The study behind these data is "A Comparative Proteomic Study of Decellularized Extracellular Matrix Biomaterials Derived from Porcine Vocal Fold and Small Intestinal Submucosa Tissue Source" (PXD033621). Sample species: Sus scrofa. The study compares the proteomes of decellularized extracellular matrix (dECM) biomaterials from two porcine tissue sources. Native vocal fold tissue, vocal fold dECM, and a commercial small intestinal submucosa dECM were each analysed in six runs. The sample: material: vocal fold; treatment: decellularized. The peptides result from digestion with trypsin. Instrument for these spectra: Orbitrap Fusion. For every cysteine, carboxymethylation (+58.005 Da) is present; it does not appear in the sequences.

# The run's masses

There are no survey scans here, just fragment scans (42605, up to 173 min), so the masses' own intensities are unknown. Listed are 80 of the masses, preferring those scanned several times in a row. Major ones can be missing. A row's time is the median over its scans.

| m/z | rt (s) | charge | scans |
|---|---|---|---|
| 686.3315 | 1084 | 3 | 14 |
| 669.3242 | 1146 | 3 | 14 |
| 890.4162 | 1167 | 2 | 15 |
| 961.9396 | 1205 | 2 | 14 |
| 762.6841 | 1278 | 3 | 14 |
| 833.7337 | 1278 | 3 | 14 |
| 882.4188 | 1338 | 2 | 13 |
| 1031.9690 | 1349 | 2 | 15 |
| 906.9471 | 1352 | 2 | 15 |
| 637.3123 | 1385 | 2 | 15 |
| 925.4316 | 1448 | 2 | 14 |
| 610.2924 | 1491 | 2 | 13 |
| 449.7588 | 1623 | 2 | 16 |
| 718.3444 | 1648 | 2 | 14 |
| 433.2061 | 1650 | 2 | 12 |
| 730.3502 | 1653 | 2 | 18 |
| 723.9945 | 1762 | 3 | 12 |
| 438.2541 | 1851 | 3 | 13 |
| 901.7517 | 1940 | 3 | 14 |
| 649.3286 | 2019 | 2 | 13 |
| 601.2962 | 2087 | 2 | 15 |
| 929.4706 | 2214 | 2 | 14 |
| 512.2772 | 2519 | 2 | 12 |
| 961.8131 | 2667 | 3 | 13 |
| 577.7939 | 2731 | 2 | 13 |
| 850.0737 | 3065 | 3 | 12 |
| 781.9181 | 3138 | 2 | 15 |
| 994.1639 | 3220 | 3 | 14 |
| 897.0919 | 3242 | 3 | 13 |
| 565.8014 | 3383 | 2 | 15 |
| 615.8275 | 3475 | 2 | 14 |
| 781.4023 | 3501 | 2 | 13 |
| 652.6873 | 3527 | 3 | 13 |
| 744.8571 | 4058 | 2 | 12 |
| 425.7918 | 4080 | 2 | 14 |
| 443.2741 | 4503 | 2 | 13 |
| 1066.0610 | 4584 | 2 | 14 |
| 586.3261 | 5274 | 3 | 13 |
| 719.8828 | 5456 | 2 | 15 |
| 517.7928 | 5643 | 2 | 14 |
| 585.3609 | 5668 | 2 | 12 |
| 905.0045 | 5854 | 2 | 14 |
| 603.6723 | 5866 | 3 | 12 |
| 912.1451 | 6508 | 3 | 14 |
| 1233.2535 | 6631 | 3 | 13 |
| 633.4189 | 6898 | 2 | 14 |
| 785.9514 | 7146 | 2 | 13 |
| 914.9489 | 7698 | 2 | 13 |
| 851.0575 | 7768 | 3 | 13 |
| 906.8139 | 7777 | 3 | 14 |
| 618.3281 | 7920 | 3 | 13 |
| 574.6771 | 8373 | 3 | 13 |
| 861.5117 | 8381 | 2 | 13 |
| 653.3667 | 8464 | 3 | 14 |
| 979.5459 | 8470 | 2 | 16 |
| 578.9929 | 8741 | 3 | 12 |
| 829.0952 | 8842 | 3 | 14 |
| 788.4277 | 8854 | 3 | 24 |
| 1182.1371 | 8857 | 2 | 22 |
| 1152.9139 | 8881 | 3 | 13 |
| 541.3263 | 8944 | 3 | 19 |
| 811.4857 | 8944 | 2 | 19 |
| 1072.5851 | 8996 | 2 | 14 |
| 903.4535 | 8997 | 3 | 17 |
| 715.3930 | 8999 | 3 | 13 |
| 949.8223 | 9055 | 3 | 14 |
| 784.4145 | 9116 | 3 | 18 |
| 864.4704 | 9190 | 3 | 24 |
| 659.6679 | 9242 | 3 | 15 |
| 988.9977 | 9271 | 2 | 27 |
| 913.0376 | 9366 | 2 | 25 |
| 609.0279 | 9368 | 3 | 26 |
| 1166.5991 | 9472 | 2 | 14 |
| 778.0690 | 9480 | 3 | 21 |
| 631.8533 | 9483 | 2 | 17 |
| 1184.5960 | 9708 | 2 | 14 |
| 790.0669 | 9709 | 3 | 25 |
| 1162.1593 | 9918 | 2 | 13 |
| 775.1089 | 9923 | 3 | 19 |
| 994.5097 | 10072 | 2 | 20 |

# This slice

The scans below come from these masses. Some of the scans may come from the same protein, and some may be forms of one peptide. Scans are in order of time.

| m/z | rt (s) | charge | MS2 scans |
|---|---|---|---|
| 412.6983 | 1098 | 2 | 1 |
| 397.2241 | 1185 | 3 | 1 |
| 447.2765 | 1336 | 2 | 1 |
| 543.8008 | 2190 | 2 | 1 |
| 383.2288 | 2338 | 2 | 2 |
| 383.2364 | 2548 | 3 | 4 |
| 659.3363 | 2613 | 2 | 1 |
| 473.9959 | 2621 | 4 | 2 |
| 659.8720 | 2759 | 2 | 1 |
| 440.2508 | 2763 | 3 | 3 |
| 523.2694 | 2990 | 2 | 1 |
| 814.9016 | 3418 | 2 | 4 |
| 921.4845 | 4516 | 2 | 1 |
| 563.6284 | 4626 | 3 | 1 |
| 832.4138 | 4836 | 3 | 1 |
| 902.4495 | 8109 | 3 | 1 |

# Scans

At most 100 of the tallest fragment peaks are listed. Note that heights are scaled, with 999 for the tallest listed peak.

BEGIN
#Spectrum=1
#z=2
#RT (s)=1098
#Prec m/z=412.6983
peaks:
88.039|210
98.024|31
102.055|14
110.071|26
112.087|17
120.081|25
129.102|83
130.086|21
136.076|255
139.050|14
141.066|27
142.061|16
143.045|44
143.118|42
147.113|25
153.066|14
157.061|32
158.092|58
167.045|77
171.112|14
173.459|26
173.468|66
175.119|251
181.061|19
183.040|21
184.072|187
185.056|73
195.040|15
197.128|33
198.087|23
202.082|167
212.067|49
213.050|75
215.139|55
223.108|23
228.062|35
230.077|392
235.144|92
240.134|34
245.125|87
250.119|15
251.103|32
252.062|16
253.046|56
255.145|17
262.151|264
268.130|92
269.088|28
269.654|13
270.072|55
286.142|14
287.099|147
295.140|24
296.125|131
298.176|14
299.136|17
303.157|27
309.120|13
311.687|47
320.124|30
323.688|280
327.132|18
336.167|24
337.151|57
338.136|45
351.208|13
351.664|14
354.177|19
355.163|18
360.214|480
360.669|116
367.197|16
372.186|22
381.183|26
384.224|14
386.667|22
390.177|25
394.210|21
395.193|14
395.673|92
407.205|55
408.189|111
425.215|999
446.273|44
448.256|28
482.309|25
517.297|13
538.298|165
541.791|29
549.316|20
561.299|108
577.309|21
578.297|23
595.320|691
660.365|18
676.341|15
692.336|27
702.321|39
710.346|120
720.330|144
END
Ions assigned: 425.215 [y3], 595.320 [y5], 230.077 [b2], 262.151 [y2], 136.076 [Imm-Y], 175.119 [y1], 88.039 [Imm-D], 202.082 [a2], 538.298 [y4], 287.099 [b3], 710.346 [y6], 408.189 [y3-NH3], 245.125 [y2-NH3], 213.050 [b2-NH3], 158.092 [y1-NH3], 270.072 [b3-NH3], 407.205 [y3-H2O], 212.067 [b2-H2O], 143.118 [int(GI-CO)], 251.103 [int(YS)], 269.088 [b3-H2O], 692.336 [y6-H2O], 223.108 [int(YS-CO)], 578.297 [y5-NH3], 577.309 [y5-H2O], 112.087 [Imm-R-NH3], 286.142 [int(DGI)], 171.112 [int(GI)], 269.654 [y4 2+]
Potential peptides:
  NDGIYSR, very high
From: Calcium-activated chloride channel regulator 1 (CLCA1, Q9TUB5)

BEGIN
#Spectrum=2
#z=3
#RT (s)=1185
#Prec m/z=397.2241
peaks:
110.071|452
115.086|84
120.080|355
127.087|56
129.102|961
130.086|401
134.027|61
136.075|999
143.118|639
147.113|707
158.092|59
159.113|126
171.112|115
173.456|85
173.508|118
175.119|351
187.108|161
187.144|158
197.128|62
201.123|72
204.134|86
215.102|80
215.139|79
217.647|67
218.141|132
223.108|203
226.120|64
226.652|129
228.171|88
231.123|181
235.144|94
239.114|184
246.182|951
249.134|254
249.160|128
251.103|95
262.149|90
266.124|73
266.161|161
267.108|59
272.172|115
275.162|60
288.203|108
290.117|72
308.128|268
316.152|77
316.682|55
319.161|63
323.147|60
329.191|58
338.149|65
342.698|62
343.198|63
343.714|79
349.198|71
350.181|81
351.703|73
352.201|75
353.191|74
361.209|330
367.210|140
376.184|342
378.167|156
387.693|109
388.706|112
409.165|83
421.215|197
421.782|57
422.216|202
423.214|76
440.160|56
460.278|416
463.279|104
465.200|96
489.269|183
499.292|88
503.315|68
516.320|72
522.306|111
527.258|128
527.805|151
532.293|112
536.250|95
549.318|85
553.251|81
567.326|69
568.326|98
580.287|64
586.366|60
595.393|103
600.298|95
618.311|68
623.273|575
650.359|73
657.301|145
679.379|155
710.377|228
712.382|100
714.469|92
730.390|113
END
Ions assigned: 136.075 [Imm-Y], 129.102 [y1-H2O], 246.182 [y2], 147.113 [y1], 110.071 [Imm-H], 460.278 [y4], 130.086 [y1-NH3], 361.209 [y3], 249.134 [b2-NH3], 710.377 [y6], 266.161 [b2], 378.167 [int(YVD)], 367.210 [b3], 730.390 [b6], 712.382 [b6-H2O], 465.200 [int(SYVD)], 228.171 [y2-H2O], 549.318 [b5-H2O], 350.181 [b3-NH3], 352.201 [int(HTL)], 349.198 [b3-H2O], 567.326 [b5], 343.198 [y3-H2O], 275.162 [b5-H2O 2+]
Potential peptides:
  KHTLSYVDVK, very high
From: Succinate dehydrogenase [ubiquinone] flavoprotein subunit, mitochondrial (SDHA, Q0QF01)

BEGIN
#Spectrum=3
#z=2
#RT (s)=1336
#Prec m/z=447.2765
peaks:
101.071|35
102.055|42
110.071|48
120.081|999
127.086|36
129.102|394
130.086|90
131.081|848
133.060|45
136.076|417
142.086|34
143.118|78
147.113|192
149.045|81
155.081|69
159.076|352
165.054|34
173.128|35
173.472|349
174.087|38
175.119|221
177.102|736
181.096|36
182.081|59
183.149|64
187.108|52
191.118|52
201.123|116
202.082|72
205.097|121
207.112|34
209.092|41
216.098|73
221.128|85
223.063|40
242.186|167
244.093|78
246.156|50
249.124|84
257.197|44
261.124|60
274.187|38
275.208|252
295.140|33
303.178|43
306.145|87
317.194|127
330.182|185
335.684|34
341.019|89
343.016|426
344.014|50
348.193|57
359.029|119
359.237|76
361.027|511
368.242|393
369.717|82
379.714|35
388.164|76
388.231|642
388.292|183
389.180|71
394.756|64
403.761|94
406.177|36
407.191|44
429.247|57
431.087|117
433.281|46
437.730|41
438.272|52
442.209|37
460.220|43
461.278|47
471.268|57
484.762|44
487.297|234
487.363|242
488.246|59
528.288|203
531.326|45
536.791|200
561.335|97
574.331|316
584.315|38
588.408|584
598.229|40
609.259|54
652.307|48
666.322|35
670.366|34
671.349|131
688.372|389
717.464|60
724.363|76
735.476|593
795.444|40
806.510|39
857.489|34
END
Ions assigned: 120.081 [Imm-F], 131.081 [a2], 735.476 [y6], 588.408 [y5], 129.102 [y1-H2O], 368.242 [y6 2+], 159.076 [b2], 275.208 [y2], 487.363 [y4], 147.113 [y1], 330.182 [int(FTV-H2O)], 388.292 [y3], 403.761 [y7 2+], 130.086 [y1-NH3], 306.145 [b3], 359.237 [y6-H2O 2+], 389.180 [b4-H2O], 394.756 [y7-H2O 2+], 717.464 [y6-H2O], 488.246 [b5-H2O], 348.193 [int(FTV)], 438.272 [precursor-H2O 2+], 461.278 [int(FTVI)], 257.197 [y2-H2O], 407.191 [b4], 806.510 [y7]
Potential peptides:
  SAFTVIKK, moderate
  SAFTVLKK, very low
Mass alone cannot separate the I and L versions.
From: Calcium-activated chloride channel regulator 1 (CLCA1, Q9TUB5) (or a close relative)

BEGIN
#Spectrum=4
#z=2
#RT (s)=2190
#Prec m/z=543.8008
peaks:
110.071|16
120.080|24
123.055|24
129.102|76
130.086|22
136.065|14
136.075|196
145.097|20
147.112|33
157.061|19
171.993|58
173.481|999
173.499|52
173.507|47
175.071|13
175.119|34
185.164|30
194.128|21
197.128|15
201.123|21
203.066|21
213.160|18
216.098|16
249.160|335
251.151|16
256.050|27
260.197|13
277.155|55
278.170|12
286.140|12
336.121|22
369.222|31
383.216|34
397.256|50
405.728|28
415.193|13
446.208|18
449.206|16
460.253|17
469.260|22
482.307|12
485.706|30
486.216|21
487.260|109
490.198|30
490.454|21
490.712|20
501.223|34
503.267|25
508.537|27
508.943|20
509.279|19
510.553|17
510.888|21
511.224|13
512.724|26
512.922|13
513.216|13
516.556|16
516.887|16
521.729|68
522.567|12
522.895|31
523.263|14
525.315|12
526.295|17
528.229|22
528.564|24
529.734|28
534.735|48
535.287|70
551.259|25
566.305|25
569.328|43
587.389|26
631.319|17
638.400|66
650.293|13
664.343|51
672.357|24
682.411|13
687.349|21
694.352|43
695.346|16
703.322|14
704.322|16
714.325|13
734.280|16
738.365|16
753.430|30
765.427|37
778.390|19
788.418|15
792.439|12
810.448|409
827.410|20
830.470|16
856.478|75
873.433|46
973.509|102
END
Ions assigned: 810.448 [y7], 249.160 [a2], 136.075 [Imm-Y], 487.260 [y8 2+], 973.509 [y8], 129.102 [y1-H2O], 535.287 [precursor-NH3 2+], 638.400 [y5], 277.155 [b2], 397.256 [y3], 147.112 [y1], 753.430 [y6], 405.728 [y7 2+], 130.086 [y1-NH3], 336.121 [int(YGD)], 827.410 [b7], 449.206 [b4], 110.071 [Imm-H], 260.197 [y2], 792.439 [y7-H2O], 286.140 [int(GDL)], 525.315 [y4]
Potential peptides:
  LYGDLQHLK, very high
From: Succinate dehydrogenase [ubiquinone] flavoprotein subunit, mitochondrial (SDHA, Q0QF01)

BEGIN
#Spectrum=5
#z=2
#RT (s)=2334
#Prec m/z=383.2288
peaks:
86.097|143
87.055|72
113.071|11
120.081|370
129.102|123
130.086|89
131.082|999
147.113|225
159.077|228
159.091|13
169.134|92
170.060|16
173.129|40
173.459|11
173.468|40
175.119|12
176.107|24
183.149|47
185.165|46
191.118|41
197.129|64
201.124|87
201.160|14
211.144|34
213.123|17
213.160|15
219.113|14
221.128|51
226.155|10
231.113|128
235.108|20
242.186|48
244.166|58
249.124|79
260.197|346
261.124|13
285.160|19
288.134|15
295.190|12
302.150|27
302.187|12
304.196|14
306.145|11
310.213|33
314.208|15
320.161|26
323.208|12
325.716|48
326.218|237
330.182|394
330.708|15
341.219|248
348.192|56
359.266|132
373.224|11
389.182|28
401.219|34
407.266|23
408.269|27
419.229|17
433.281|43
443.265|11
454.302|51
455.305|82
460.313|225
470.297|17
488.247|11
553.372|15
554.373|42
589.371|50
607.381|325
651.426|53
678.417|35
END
Ions assigned: 131.082 [a2], 330.182 [int(FTV-H2O)], 120.081 [Imm-F], 260.197 [y2], 607.381 [y5], 159.077 [b2], 147.113 [y1], 460.313 [y4], 86.097 [Imm-L/I], 359.266 [y3], 231.113 [int(FT-H2O)], 129.102 [y1-H2O], 130.086 [y1-NH3], 201.124 [int(TV)], 249.124 [int(FT)], 348.192 [int(FTV)], 221.128 [int(FT-CO)], 589.371 [y5-H2O], 242.186 [y2-H2O], 185.165 [int(VI-CO)], 191.118 [int(AF-CO)], 173.129 [int(TV-CO)], 678.417 [y6], 389.182 [b4-H2O], 302.150 [int(AFT-H2O)], 320.161 [int(AFT)], 419.229 [int(AFTV)], 213.160 [int(VI)], 314.208 [int(TVI)], 330.708 [y6-H2O 2+], 288.134 [b3-H2O], 219.113 [int(AF)], 304.196 [y5 2+], 295.190 [y5-H2O 2+], 306.145 [b3], 488.247 [b5-H2O]
Potential peptides:
  SAFTVIK, moderate
  SAFTVLK, very low
Mass alone cannot separate the I and L versions.
From: Calcium-activated chloride channel regulator 1 (CLCA1, Q9TUB5) (or a close relative)
Probably mixed in: LPVLPPK, charge 2, m/z 382.26; its peaks: 211.144 [b2], 244.166 [y2], 310.213 [b3], 341.219 [y3], 454.302 [y4], 553.372 [y5]

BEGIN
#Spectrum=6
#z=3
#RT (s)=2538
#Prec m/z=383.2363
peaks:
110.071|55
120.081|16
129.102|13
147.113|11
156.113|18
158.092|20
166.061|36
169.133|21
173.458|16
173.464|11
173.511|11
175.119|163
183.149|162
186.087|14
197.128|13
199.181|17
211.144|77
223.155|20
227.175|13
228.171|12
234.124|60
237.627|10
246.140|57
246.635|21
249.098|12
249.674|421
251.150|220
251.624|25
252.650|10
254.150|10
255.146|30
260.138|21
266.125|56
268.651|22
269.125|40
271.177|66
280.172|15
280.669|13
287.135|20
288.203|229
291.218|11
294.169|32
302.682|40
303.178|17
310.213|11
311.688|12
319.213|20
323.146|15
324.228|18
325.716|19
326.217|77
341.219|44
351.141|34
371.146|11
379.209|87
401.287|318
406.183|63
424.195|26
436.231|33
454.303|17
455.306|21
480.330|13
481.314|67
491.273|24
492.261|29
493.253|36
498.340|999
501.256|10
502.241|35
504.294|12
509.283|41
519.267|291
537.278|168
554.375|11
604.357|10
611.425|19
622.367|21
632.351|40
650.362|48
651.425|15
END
Ions assigned: 498.340 [y4], 249.674 [y4 2+], 401.287 [y3], 519.267 [b5-H2O], 288.203 [y2], 251.150 [b2], 537.278 [b5], 175.119 [y1], 183.149 [int(LP-CO)], 379.209 [b3], 211.144 [int(LP)], 481.314 [y4-NH3], 271.177 [y2-NH3], 266.125 [int(HQ)], 110.071 [Imm-H], 650.362 [b6], 509.283 [a5], 632.351 [b6-H2O], 269.125 [int(QGT-H2O)], 436.231 [b4], 424.195 [int(HQGT)], 260.138 [b5-H2O 2+], 622.367 [a6], 287.135 [int(QGT)], 158.092 [y1-NH3], 223.155 [a2], 611.425 [y5], 324.228 [int(LPI)], 199.181 [int(IL-CO)], 323.146 [int(HQG)], 186.087 [int(QG)], 480.330 [y4-H2O], 227.175 [int(IL)]
Potential peptides:
  IHQGTLPILR, very high
From: Calcium-activated chloride channel regulator 1 (CLCA1, Q9TUB5)

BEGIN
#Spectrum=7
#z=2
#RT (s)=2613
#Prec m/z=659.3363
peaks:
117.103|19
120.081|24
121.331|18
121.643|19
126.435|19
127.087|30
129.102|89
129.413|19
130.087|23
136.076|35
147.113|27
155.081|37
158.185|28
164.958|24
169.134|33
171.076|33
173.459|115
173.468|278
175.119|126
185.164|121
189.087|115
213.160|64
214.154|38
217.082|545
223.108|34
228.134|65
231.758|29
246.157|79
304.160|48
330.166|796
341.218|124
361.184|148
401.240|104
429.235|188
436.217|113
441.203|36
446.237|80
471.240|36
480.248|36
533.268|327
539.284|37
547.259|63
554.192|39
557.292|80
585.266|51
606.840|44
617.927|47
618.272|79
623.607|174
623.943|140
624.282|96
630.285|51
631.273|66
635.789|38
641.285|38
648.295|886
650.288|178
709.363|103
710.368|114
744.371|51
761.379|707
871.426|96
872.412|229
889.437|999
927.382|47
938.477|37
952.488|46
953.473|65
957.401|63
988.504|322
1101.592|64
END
Ions assigned: 889.437 [y8], 648.295 [y6], 330.166 [b3], 761.379 [y7], 217.082 [b2], 533.268 [y5], 988.504 [y9], 872.412 [y8-NH3], 429.235 [b4], 175.119 [y1], 341.218 [int(LVQ)], 185.164 [int(LV-CO)], 189.087 [a2], 436.217 [y8-H2O 2+], 401.240 [a4], 871.426 [y8-H2O], 446.237 [y4], 557.292 [b5], 631.273 [y6-NH3], 228.134 [int(VQ)], 213.160 [int(LV)], 1101.592 [y10], 630.285 [y6-H2O], 304.160 [y2], 539.284 [b5-H2O]
Potential peptides:
  SELVQIN(deam)SAAER, very high
From: Calcium-activated chloride channel regulator 1 (CLCA1, Q9TUB5)

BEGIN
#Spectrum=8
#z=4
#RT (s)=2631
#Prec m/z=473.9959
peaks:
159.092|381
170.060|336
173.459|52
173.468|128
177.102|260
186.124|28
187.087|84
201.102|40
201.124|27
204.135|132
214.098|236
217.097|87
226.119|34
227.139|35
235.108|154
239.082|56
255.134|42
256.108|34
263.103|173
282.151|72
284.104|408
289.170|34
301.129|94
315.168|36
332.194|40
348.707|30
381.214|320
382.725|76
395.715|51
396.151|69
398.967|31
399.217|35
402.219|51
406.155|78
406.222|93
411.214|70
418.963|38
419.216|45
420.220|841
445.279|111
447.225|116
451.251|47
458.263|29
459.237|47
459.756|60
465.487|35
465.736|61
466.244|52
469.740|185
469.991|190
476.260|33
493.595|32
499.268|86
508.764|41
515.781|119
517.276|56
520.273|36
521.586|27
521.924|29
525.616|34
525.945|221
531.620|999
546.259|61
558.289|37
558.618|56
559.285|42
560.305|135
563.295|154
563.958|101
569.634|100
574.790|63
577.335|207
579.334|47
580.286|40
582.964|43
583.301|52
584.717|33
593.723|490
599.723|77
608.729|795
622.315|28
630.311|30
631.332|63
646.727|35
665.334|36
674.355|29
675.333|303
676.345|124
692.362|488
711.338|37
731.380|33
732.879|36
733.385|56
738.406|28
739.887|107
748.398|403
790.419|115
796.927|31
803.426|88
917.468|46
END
Ions assigned: 531.620 [y14 3+], 284.104 [b2-NH3], 748.398 [b6], 159.092 [Imm-W], 675.333 [y6], 469.991 [precursor-NH3 4+ iso1], 469.740 [precursor-NH3 4+], 563.295 [int(PPRPD)], 560.305 [y5], 204.135 [y2], 515.781 [y9 2+], 445.279 [y4], 739.887 [y13-NH3 2+], 563.958 [b14 3+], 569.634 [y15 3+], 301.129 [b2], 803.426 [y7], 499.268 [y13 3+], 466.244 [int(PRPD)], 583.301 [b15 3+ iso1], 402.219 [y7 2+], 459.237 [y8 2+], 917.468 [y8], 582.964 [b15 3+], 332.194 [y3], 315.168 [y3-NH3], 399.217 [y14 4+ iso1], 398.967 [y14 4+], 796.927 [y14 2+], 186.124 [y2-H2O]
Potential peptides:
  WNPPRPDINKDDLQGK, very high
From: Calcium-activated chloride channel regulator 1 (CLCA1, Q9TUB5)

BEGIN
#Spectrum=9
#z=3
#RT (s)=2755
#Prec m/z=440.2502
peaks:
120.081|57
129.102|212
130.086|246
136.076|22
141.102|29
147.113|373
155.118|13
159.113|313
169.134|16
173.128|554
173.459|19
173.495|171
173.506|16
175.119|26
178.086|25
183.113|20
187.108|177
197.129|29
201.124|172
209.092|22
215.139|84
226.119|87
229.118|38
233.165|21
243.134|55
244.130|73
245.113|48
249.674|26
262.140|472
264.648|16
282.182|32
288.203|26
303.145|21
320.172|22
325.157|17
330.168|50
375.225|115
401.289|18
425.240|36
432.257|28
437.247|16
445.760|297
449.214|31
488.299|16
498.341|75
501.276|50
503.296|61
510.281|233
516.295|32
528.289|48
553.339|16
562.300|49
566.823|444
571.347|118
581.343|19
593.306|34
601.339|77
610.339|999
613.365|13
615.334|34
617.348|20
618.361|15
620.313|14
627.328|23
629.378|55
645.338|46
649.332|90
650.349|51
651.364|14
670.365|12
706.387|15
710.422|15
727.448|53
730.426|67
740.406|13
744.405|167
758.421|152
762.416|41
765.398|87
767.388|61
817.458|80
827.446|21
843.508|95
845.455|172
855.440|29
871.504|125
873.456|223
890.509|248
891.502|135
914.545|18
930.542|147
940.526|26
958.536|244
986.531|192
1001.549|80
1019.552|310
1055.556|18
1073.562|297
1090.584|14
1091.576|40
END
Ions assigned: 610.339 [y10 2+], 173.128 [int(SL-CO)], 262.140 [y2], 566.823 [y9 2+], 147.113 [y1], 159.113 [a2], 1019.552 [y8], 445.760 [y7 2+], 890.509 [y7], 130.086 [y1-NH3], 510.281 [y8 2+], 129.102 [y1-H2O], 187.108 [b2], 845.455 [b7], 201.124 [int(SL)], 571.347 [y5], 375.225 [y3], 215.139 [int(LE-CO)], 817.458 [a7], 1001.549 [y8-H2O], 601.339 [y10-H2O 2+], 244.130 [y2-H2O], 243.134 [int(LE)], 727.448 [y6], 330.168 [int(SLE)], 501.276 [y8-H2O 2+], 562.300 [int(LEYR)], 245.113 [y2-NH3], 229.118 [int(ID)], 425.240 [int(PVID)], 516.295 [int(YRPV)], 282.182 [b3-H2O], 449.214 [int(EYR)], 197.129 [int(PV)], 320.172 [int(YR)], 136.076 [Imm-Y], 827.446 [b7-H2O], 183.113 [int(SL-H2O)], 169.134 [int(PV-CO)], 553.339 [y5-H2O], 437.247 [y7-NH3 2+], 710.422 [y6-NH3]
Potential peptides:
  VSLEYRPVIDK, very high
From: Succinate dehydrogenase [ubiquinone] flavoprotein subunit, mitochondrial (SDHA, Q0QF01)
Probably mixed in: IVHEGGIDPILR, charge 3, m/z 440.25; its peaks: 175.119 [y1], 288.203 [y2], 401.289 [y3], 498.341 [y4], 593.306 [b6], 613.365 [y5], 706.387 [b7]

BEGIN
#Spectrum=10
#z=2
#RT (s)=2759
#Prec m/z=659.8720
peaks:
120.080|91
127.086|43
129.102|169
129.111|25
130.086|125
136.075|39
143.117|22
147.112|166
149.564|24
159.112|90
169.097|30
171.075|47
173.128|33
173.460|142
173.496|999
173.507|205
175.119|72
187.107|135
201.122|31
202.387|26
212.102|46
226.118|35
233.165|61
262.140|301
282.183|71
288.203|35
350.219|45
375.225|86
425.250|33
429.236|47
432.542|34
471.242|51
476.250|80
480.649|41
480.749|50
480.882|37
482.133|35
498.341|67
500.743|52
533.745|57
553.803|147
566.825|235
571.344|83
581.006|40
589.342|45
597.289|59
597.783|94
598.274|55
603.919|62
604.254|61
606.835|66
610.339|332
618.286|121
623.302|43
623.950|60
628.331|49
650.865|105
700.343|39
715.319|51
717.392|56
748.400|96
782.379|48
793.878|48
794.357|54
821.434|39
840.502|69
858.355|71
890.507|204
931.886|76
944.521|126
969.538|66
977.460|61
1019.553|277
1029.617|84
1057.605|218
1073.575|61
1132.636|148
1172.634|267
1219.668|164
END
The same neutral mass as scan 9, at another charge and at about the same time. Recurring here: scan 9's y1, y2, y3, y5, y7, y8, y9 2+ and y10 2+.
Ions assigned: 610.339 [y10 2+], 262.140 [y2], 1019.553 [y8], 1172.634 [b10], 566.825 [y9 2+], 1057.605 [b9], 890.507 [y7], 129.102 [y1-H2O], 147.112 [y1], 1219.668 [y10], 1132.636 [y9], 187.107 [b2], 944.521 [b8], 130.086 [y1-NH3], 650.865 [precursor-H2O 2+], 748.400 [b6], 159.112 [a2], 375.225 [y3], 1029.617 [a9], 571.344 [y5], 282.183 [b3-H2O], 429.236 [b4], 136.075 [Imm-Y], 173.128 [int(SL-CO)], 201.122 [int(SL)], 169.097 [b2-H2O]
Potential peptides:
  VSLEYRPVIDK, very high
From: Succinate dehydrogenase [ubiquinone] flavoprotein subunit, mitochondrial (SDHA, Q0QF01)

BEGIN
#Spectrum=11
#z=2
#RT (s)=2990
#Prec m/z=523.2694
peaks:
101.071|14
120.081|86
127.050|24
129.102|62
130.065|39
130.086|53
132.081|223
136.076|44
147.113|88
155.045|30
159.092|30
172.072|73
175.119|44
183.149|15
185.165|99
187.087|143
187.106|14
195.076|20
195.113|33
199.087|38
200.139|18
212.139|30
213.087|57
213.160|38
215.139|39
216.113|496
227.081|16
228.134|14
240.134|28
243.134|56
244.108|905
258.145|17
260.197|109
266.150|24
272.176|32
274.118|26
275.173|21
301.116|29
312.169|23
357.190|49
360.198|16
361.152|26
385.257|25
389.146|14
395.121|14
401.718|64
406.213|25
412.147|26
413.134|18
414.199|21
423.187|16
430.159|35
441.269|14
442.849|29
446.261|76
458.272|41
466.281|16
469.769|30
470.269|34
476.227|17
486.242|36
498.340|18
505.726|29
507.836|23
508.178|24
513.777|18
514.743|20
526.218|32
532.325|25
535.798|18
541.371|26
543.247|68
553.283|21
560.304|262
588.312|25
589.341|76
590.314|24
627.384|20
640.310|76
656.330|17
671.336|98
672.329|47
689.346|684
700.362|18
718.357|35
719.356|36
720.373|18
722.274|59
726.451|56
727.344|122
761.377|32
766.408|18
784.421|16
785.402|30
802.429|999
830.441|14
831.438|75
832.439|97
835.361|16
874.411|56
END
Ions assigned: 802.429 [y7], 244.108 [b2], 689.346 [y6], 216.113 [a2], 560.304 [y5], 260.197 [y2], 671.336 [y6-H2O], 147.113 [y1], 446.261 [y4], 172.072 [int(NG)], 401.718 [y7 2+], 129.102 [y1-H2O], 243.134 [int(IE)], 130.086 [y1-NH3], 357.190 [b3], 215.139 [int(IE-CO)], 430.159 [int(ENGE)], 159.092 [Imm-W], 785.402 [y7-NH3], 301.116 [int(ENG)], 414.199 [int(IENG)], 784.421 [y7-H2O]
Potential peptides:
  GWIENGEIK, very high
From: Calcium-activated chloride channel regulator 1 (CLCA1, Q9TUB5)

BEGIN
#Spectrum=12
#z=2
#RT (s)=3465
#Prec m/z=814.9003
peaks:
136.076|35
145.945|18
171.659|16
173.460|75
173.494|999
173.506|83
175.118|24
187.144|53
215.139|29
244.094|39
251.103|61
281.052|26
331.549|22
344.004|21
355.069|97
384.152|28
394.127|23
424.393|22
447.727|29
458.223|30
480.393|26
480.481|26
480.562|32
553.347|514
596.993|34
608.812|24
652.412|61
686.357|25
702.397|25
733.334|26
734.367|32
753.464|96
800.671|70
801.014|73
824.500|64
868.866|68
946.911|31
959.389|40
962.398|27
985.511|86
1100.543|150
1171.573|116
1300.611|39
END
Ions assigned: 553.347 [y5], 1100.543 [y10], 1171.573 [y11], 753.464 [y7], 985.511 [y9], 824.500 [y8], 652.412 [y6], 187.144 [a2], 1300.611 [y12], 458.223 [b4], 215.139 [b2], 175.118 [y1]
Potential peptides:
  TLNEADCATVPPAIR, very high
From: Succinate dehydrogenase [ubiquinone] flavoprotein subunit, mitochondrial (SDHA, Q0QF01)

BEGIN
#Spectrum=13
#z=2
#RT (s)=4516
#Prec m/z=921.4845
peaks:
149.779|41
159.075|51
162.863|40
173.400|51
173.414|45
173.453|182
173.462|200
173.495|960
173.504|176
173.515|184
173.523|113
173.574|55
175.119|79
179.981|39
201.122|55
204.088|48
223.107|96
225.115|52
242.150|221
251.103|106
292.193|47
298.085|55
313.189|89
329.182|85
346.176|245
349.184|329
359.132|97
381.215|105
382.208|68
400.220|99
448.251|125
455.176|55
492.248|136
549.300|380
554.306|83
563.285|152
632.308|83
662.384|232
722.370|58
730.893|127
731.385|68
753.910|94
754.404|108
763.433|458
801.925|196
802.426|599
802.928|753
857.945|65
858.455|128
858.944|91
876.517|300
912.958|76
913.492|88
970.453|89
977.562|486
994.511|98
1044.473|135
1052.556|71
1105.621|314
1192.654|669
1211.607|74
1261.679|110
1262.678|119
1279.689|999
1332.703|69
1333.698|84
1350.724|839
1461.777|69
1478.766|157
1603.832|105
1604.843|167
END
Ions assigned: 1279.689 [y12], 1350.724 [y13], 1192.654 [y11], 977.562 [y9], 763.433 [y7], 549.300 [y5], 349.184 [y3], 1105.621 [y10], 876.517 [y8], 346.176 [b3-H2O], 662.384 [y6], 242.150 [int(LQ)], 563.285 [b5], 492.248 [b4], 730.893 [y14-H2O 2+], 448.251 [y4], 1262.678 [y12-H2O iso1], 1261.679 [y12-H2O], 251.103 [b2], 400.220 [int(SLQA)], 223.107 [a2], 313.189 [int(LQA)], 329.182 [int(SLQ)], 1333.698 [y13-NH3], 632.308 [b6-H2O], 175.119 [y1], 1332.703 [y13-H2O], 731.385 [y14-NH3 2+], 201.122 [int(SL)], 159.075 [int(AS)]
Potential peptides:
  YSLQASSQTLTLTVSSR, very high
From: Calcium-activated chloride channel regulator 1 (CLCA1, Q9TUB5)

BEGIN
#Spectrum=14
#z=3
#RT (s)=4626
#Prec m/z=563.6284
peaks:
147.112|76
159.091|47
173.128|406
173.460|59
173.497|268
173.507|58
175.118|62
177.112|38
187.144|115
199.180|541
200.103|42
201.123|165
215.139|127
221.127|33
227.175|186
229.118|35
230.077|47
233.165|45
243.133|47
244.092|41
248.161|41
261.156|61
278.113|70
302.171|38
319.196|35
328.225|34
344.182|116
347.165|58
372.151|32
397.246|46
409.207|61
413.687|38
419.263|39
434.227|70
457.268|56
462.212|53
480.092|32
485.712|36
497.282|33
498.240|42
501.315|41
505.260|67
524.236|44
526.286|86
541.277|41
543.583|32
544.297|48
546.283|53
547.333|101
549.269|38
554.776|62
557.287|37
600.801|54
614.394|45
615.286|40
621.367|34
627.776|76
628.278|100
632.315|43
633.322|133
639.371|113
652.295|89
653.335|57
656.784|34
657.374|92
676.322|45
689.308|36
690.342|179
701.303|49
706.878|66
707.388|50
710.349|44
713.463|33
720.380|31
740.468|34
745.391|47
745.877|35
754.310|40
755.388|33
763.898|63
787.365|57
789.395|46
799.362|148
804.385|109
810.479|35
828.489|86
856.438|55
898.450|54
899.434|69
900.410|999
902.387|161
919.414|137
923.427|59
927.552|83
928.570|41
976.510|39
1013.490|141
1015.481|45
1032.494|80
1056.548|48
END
Ions assigned: 173.128 [a2], 690.342 [y8], 201.123 [b2], 902.387 [y10-NH3], 919.414 [y10], 633.322 [y7], 344.182 [int(TLE)], 639.371 [b6-H2O], 804.385 [y9], 657.374 [b6], 526.286 [b5-H2O], 1032.494 [y11], 147.112 [y1], 434.227 [y4], 505.260 [y5], 787.365 [y9-NH3], 457.268 [int(TLEL)], 544.297 [b5], 1056.548 [b10], 397.246 [b4-H2O], 1015.481 [y11-NH3], 200.103 [int(AGA)], 244.092 [int(GAD)], 248.161 [y2], 302.171 [b3], 319.196 [y3]
Potential peptides:
  TVTLELLDNGAGADATK, very high
From: Calcium-activated chloride channel regulator 1 (CLCA1, Q9TUB5)
Probably mixed in: IITFQDFDK, charge 2, m/z 563.79; its peaks: 227.175 [b2], 328.225 [b3], 409.207 [y3], 524.236 [y4], 652.295 [y5], 799.362 [y6], 900.410 [y7], 1013.490 [y8]

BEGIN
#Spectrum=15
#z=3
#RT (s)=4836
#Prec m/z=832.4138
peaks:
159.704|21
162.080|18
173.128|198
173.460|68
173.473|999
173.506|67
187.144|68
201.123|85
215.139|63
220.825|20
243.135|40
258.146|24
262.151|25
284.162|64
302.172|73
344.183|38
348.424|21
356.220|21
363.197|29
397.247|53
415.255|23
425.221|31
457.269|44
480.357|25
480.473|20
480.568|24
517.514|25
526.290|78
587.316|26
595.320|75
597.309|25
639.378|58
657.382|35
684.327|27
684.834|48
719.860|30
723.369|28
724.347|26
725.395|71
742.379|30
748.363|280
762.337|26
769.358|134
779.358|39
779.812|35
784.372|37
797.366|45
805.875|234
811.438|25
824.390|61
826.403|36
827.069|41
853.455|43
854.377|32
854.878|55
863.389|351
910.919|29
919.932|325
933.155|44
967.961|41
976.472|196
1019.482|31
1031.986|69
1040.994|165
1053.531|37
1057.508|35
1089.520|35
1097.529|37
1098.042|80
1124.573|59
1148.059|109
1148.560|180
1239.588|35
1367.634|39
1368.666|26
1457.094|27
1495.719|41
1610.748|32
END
Compared with scan 14, this peptide measures about 806.36 Da heavier. Recurring here: scan 14's b2, b3 and b6. Moved by the same mass: that scan's y9 to 1610.748 (y16 here).
Ions assigned: 863.389 [y17 2+], 919.932 [y18 2+], 748.363 [y15 2+], 805.875 [y16 2+], 173.128 [a2], 976.472 [y19 2+], 1148.560 [y22 2+ iso1], 1040.994 [y20 2+], 1148.059 [y22 2+], 201.123 [b2], 526.290 [b5-H2O], 595.320 [y5], 302.172 [b3], 1031.986 [y20-H2O 2+], 187.144 [int(TL-CO)], 284.162 [b3-H2O], 215.139 [int(TL)], 824.390 [y7], 1124.573 [y10], 639.378 [b6-H2O], 854.878 [y17-NH3 2+], 397.247 [b4-H2O], 797.366 [y16-NH3 2+], 457.269 [int(TLEL)], 967.961 [y19-NH3 2+], 1495.719 [y15], 243.135 [int(LE)], 344.183 [int(TLE)], 1097.529 [y21 2+], 1053.531 [y9], 826.403 [precursor-H2O 3+], 657.382 [b6], 1239.588 [y11], 1610.748 [y16], 854.377 [y17-H2O 2+], 425.221 [y3], 719.860 [y14 2+], 910.919 [y18-H2O 2+], 684.327 [y13 2+], 262.151 [y2], 415.255 [b4], 356.220 [int(LEL)]
Potential peptides:
  TVTLELLDN(deam)GAGADATKNDGIYSR, very high
From: Calcium-activated chloride channel regulator 1 (CLCA1, Q9TUB5)

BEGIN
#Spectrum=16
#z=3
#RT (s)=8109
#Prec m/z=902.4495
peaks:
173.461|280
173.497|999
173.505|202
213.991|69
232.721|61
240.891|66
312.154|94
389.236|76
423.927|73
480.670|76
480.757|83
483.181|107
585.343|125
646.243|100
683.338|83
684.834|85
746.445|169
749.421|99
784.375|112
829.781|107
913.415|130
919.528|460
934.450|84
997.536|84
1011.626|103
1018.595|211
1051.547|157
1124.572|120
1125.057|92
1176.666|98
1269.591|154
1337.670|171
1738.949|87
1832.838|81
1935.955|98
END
Ions assigned: 919.528 [y8], 1018.595 [y9], 1337.670 [y12], 1269.591 [b12], 913.415 [b9], 784.375 [b8], 749.421 [y6], 1176.666 [y11], 683.338 [b7], 389.236 [y3]
Potential peptides:
  AVENPTATEIQDVCSAVGLNVFLEK, high
From: Signal recognition particle 19 kDa protein (SRP19, F1RLG4)

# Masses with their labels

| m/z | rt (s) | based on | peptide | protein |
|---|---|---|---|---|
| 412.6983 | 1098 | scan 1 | NDGIYSR | CLCA1 |
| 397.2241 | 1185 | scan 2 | KHTLSYVDVK | SDHA |
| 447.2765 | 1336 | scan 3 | SAFTVIKK (I or L uncertain) | CLCA1 (or a close relative) |
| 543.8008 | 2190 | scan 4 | LYGDLQHLK | SDHA |
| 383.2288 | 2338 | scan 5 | SAFTVIK (I or L uncertain) | CLCA1 (or a close relative) |
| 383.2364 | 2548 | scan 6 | IHQGTLPILR | CLCA1 |
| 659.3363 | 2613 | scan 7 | SELVQIN(deam)SAAER | CLCA1 |
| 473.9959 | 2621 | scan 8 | WNPPRPDINKDDLQGK | CLCA1 |
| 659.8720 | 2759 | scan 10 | VSLEYRPVIDK | SDHA |
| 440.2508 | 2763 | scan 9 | VSLEYRPVIDK | SDHA |
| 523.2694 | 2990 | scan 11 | GWIENGEIK | CLCA1 |
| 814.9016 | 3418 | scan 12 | TLNEADCATVPPAIR | SDHA |
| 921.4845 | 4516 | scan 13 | YSLQASSQTLTLTVSSR | CLCA1 |
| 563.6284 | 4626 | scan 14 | TVTLELLDNGAGADATK | CLCA1 |
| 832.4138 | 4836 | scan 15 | TVTLELLDN(deam)GAGADATKNDGIYSR | CLCA1 |
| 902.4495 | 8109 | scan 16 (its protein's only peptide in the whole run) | AVENPTATEIQDVCSAVGLNVFLEK | SRP19 (rests on one peptide) |

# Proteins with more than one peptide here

- Scans 1, 3, 5, 6, 7, 8, 11, 13, 14 and 15: 10 peptides of Calcium-activated chloride channel regulator 1 (CLCA1, Q9TUB5). These scans cover residues 357-368, 391-398, 568-584, 616-625, 639-662 and 702-726 of its 917 residues. 2 of the peptides could also come from a close relative.
- Scans 2, 4, 9, 10 and 12: 4 peptides of Succinate dehydrogenase [ubiquinone] flavoprotein subunit, mitochondrial (SDHA, Q0QF01). These scans cover residues 542-550, 624-633 and 637-662 of its 664 residues.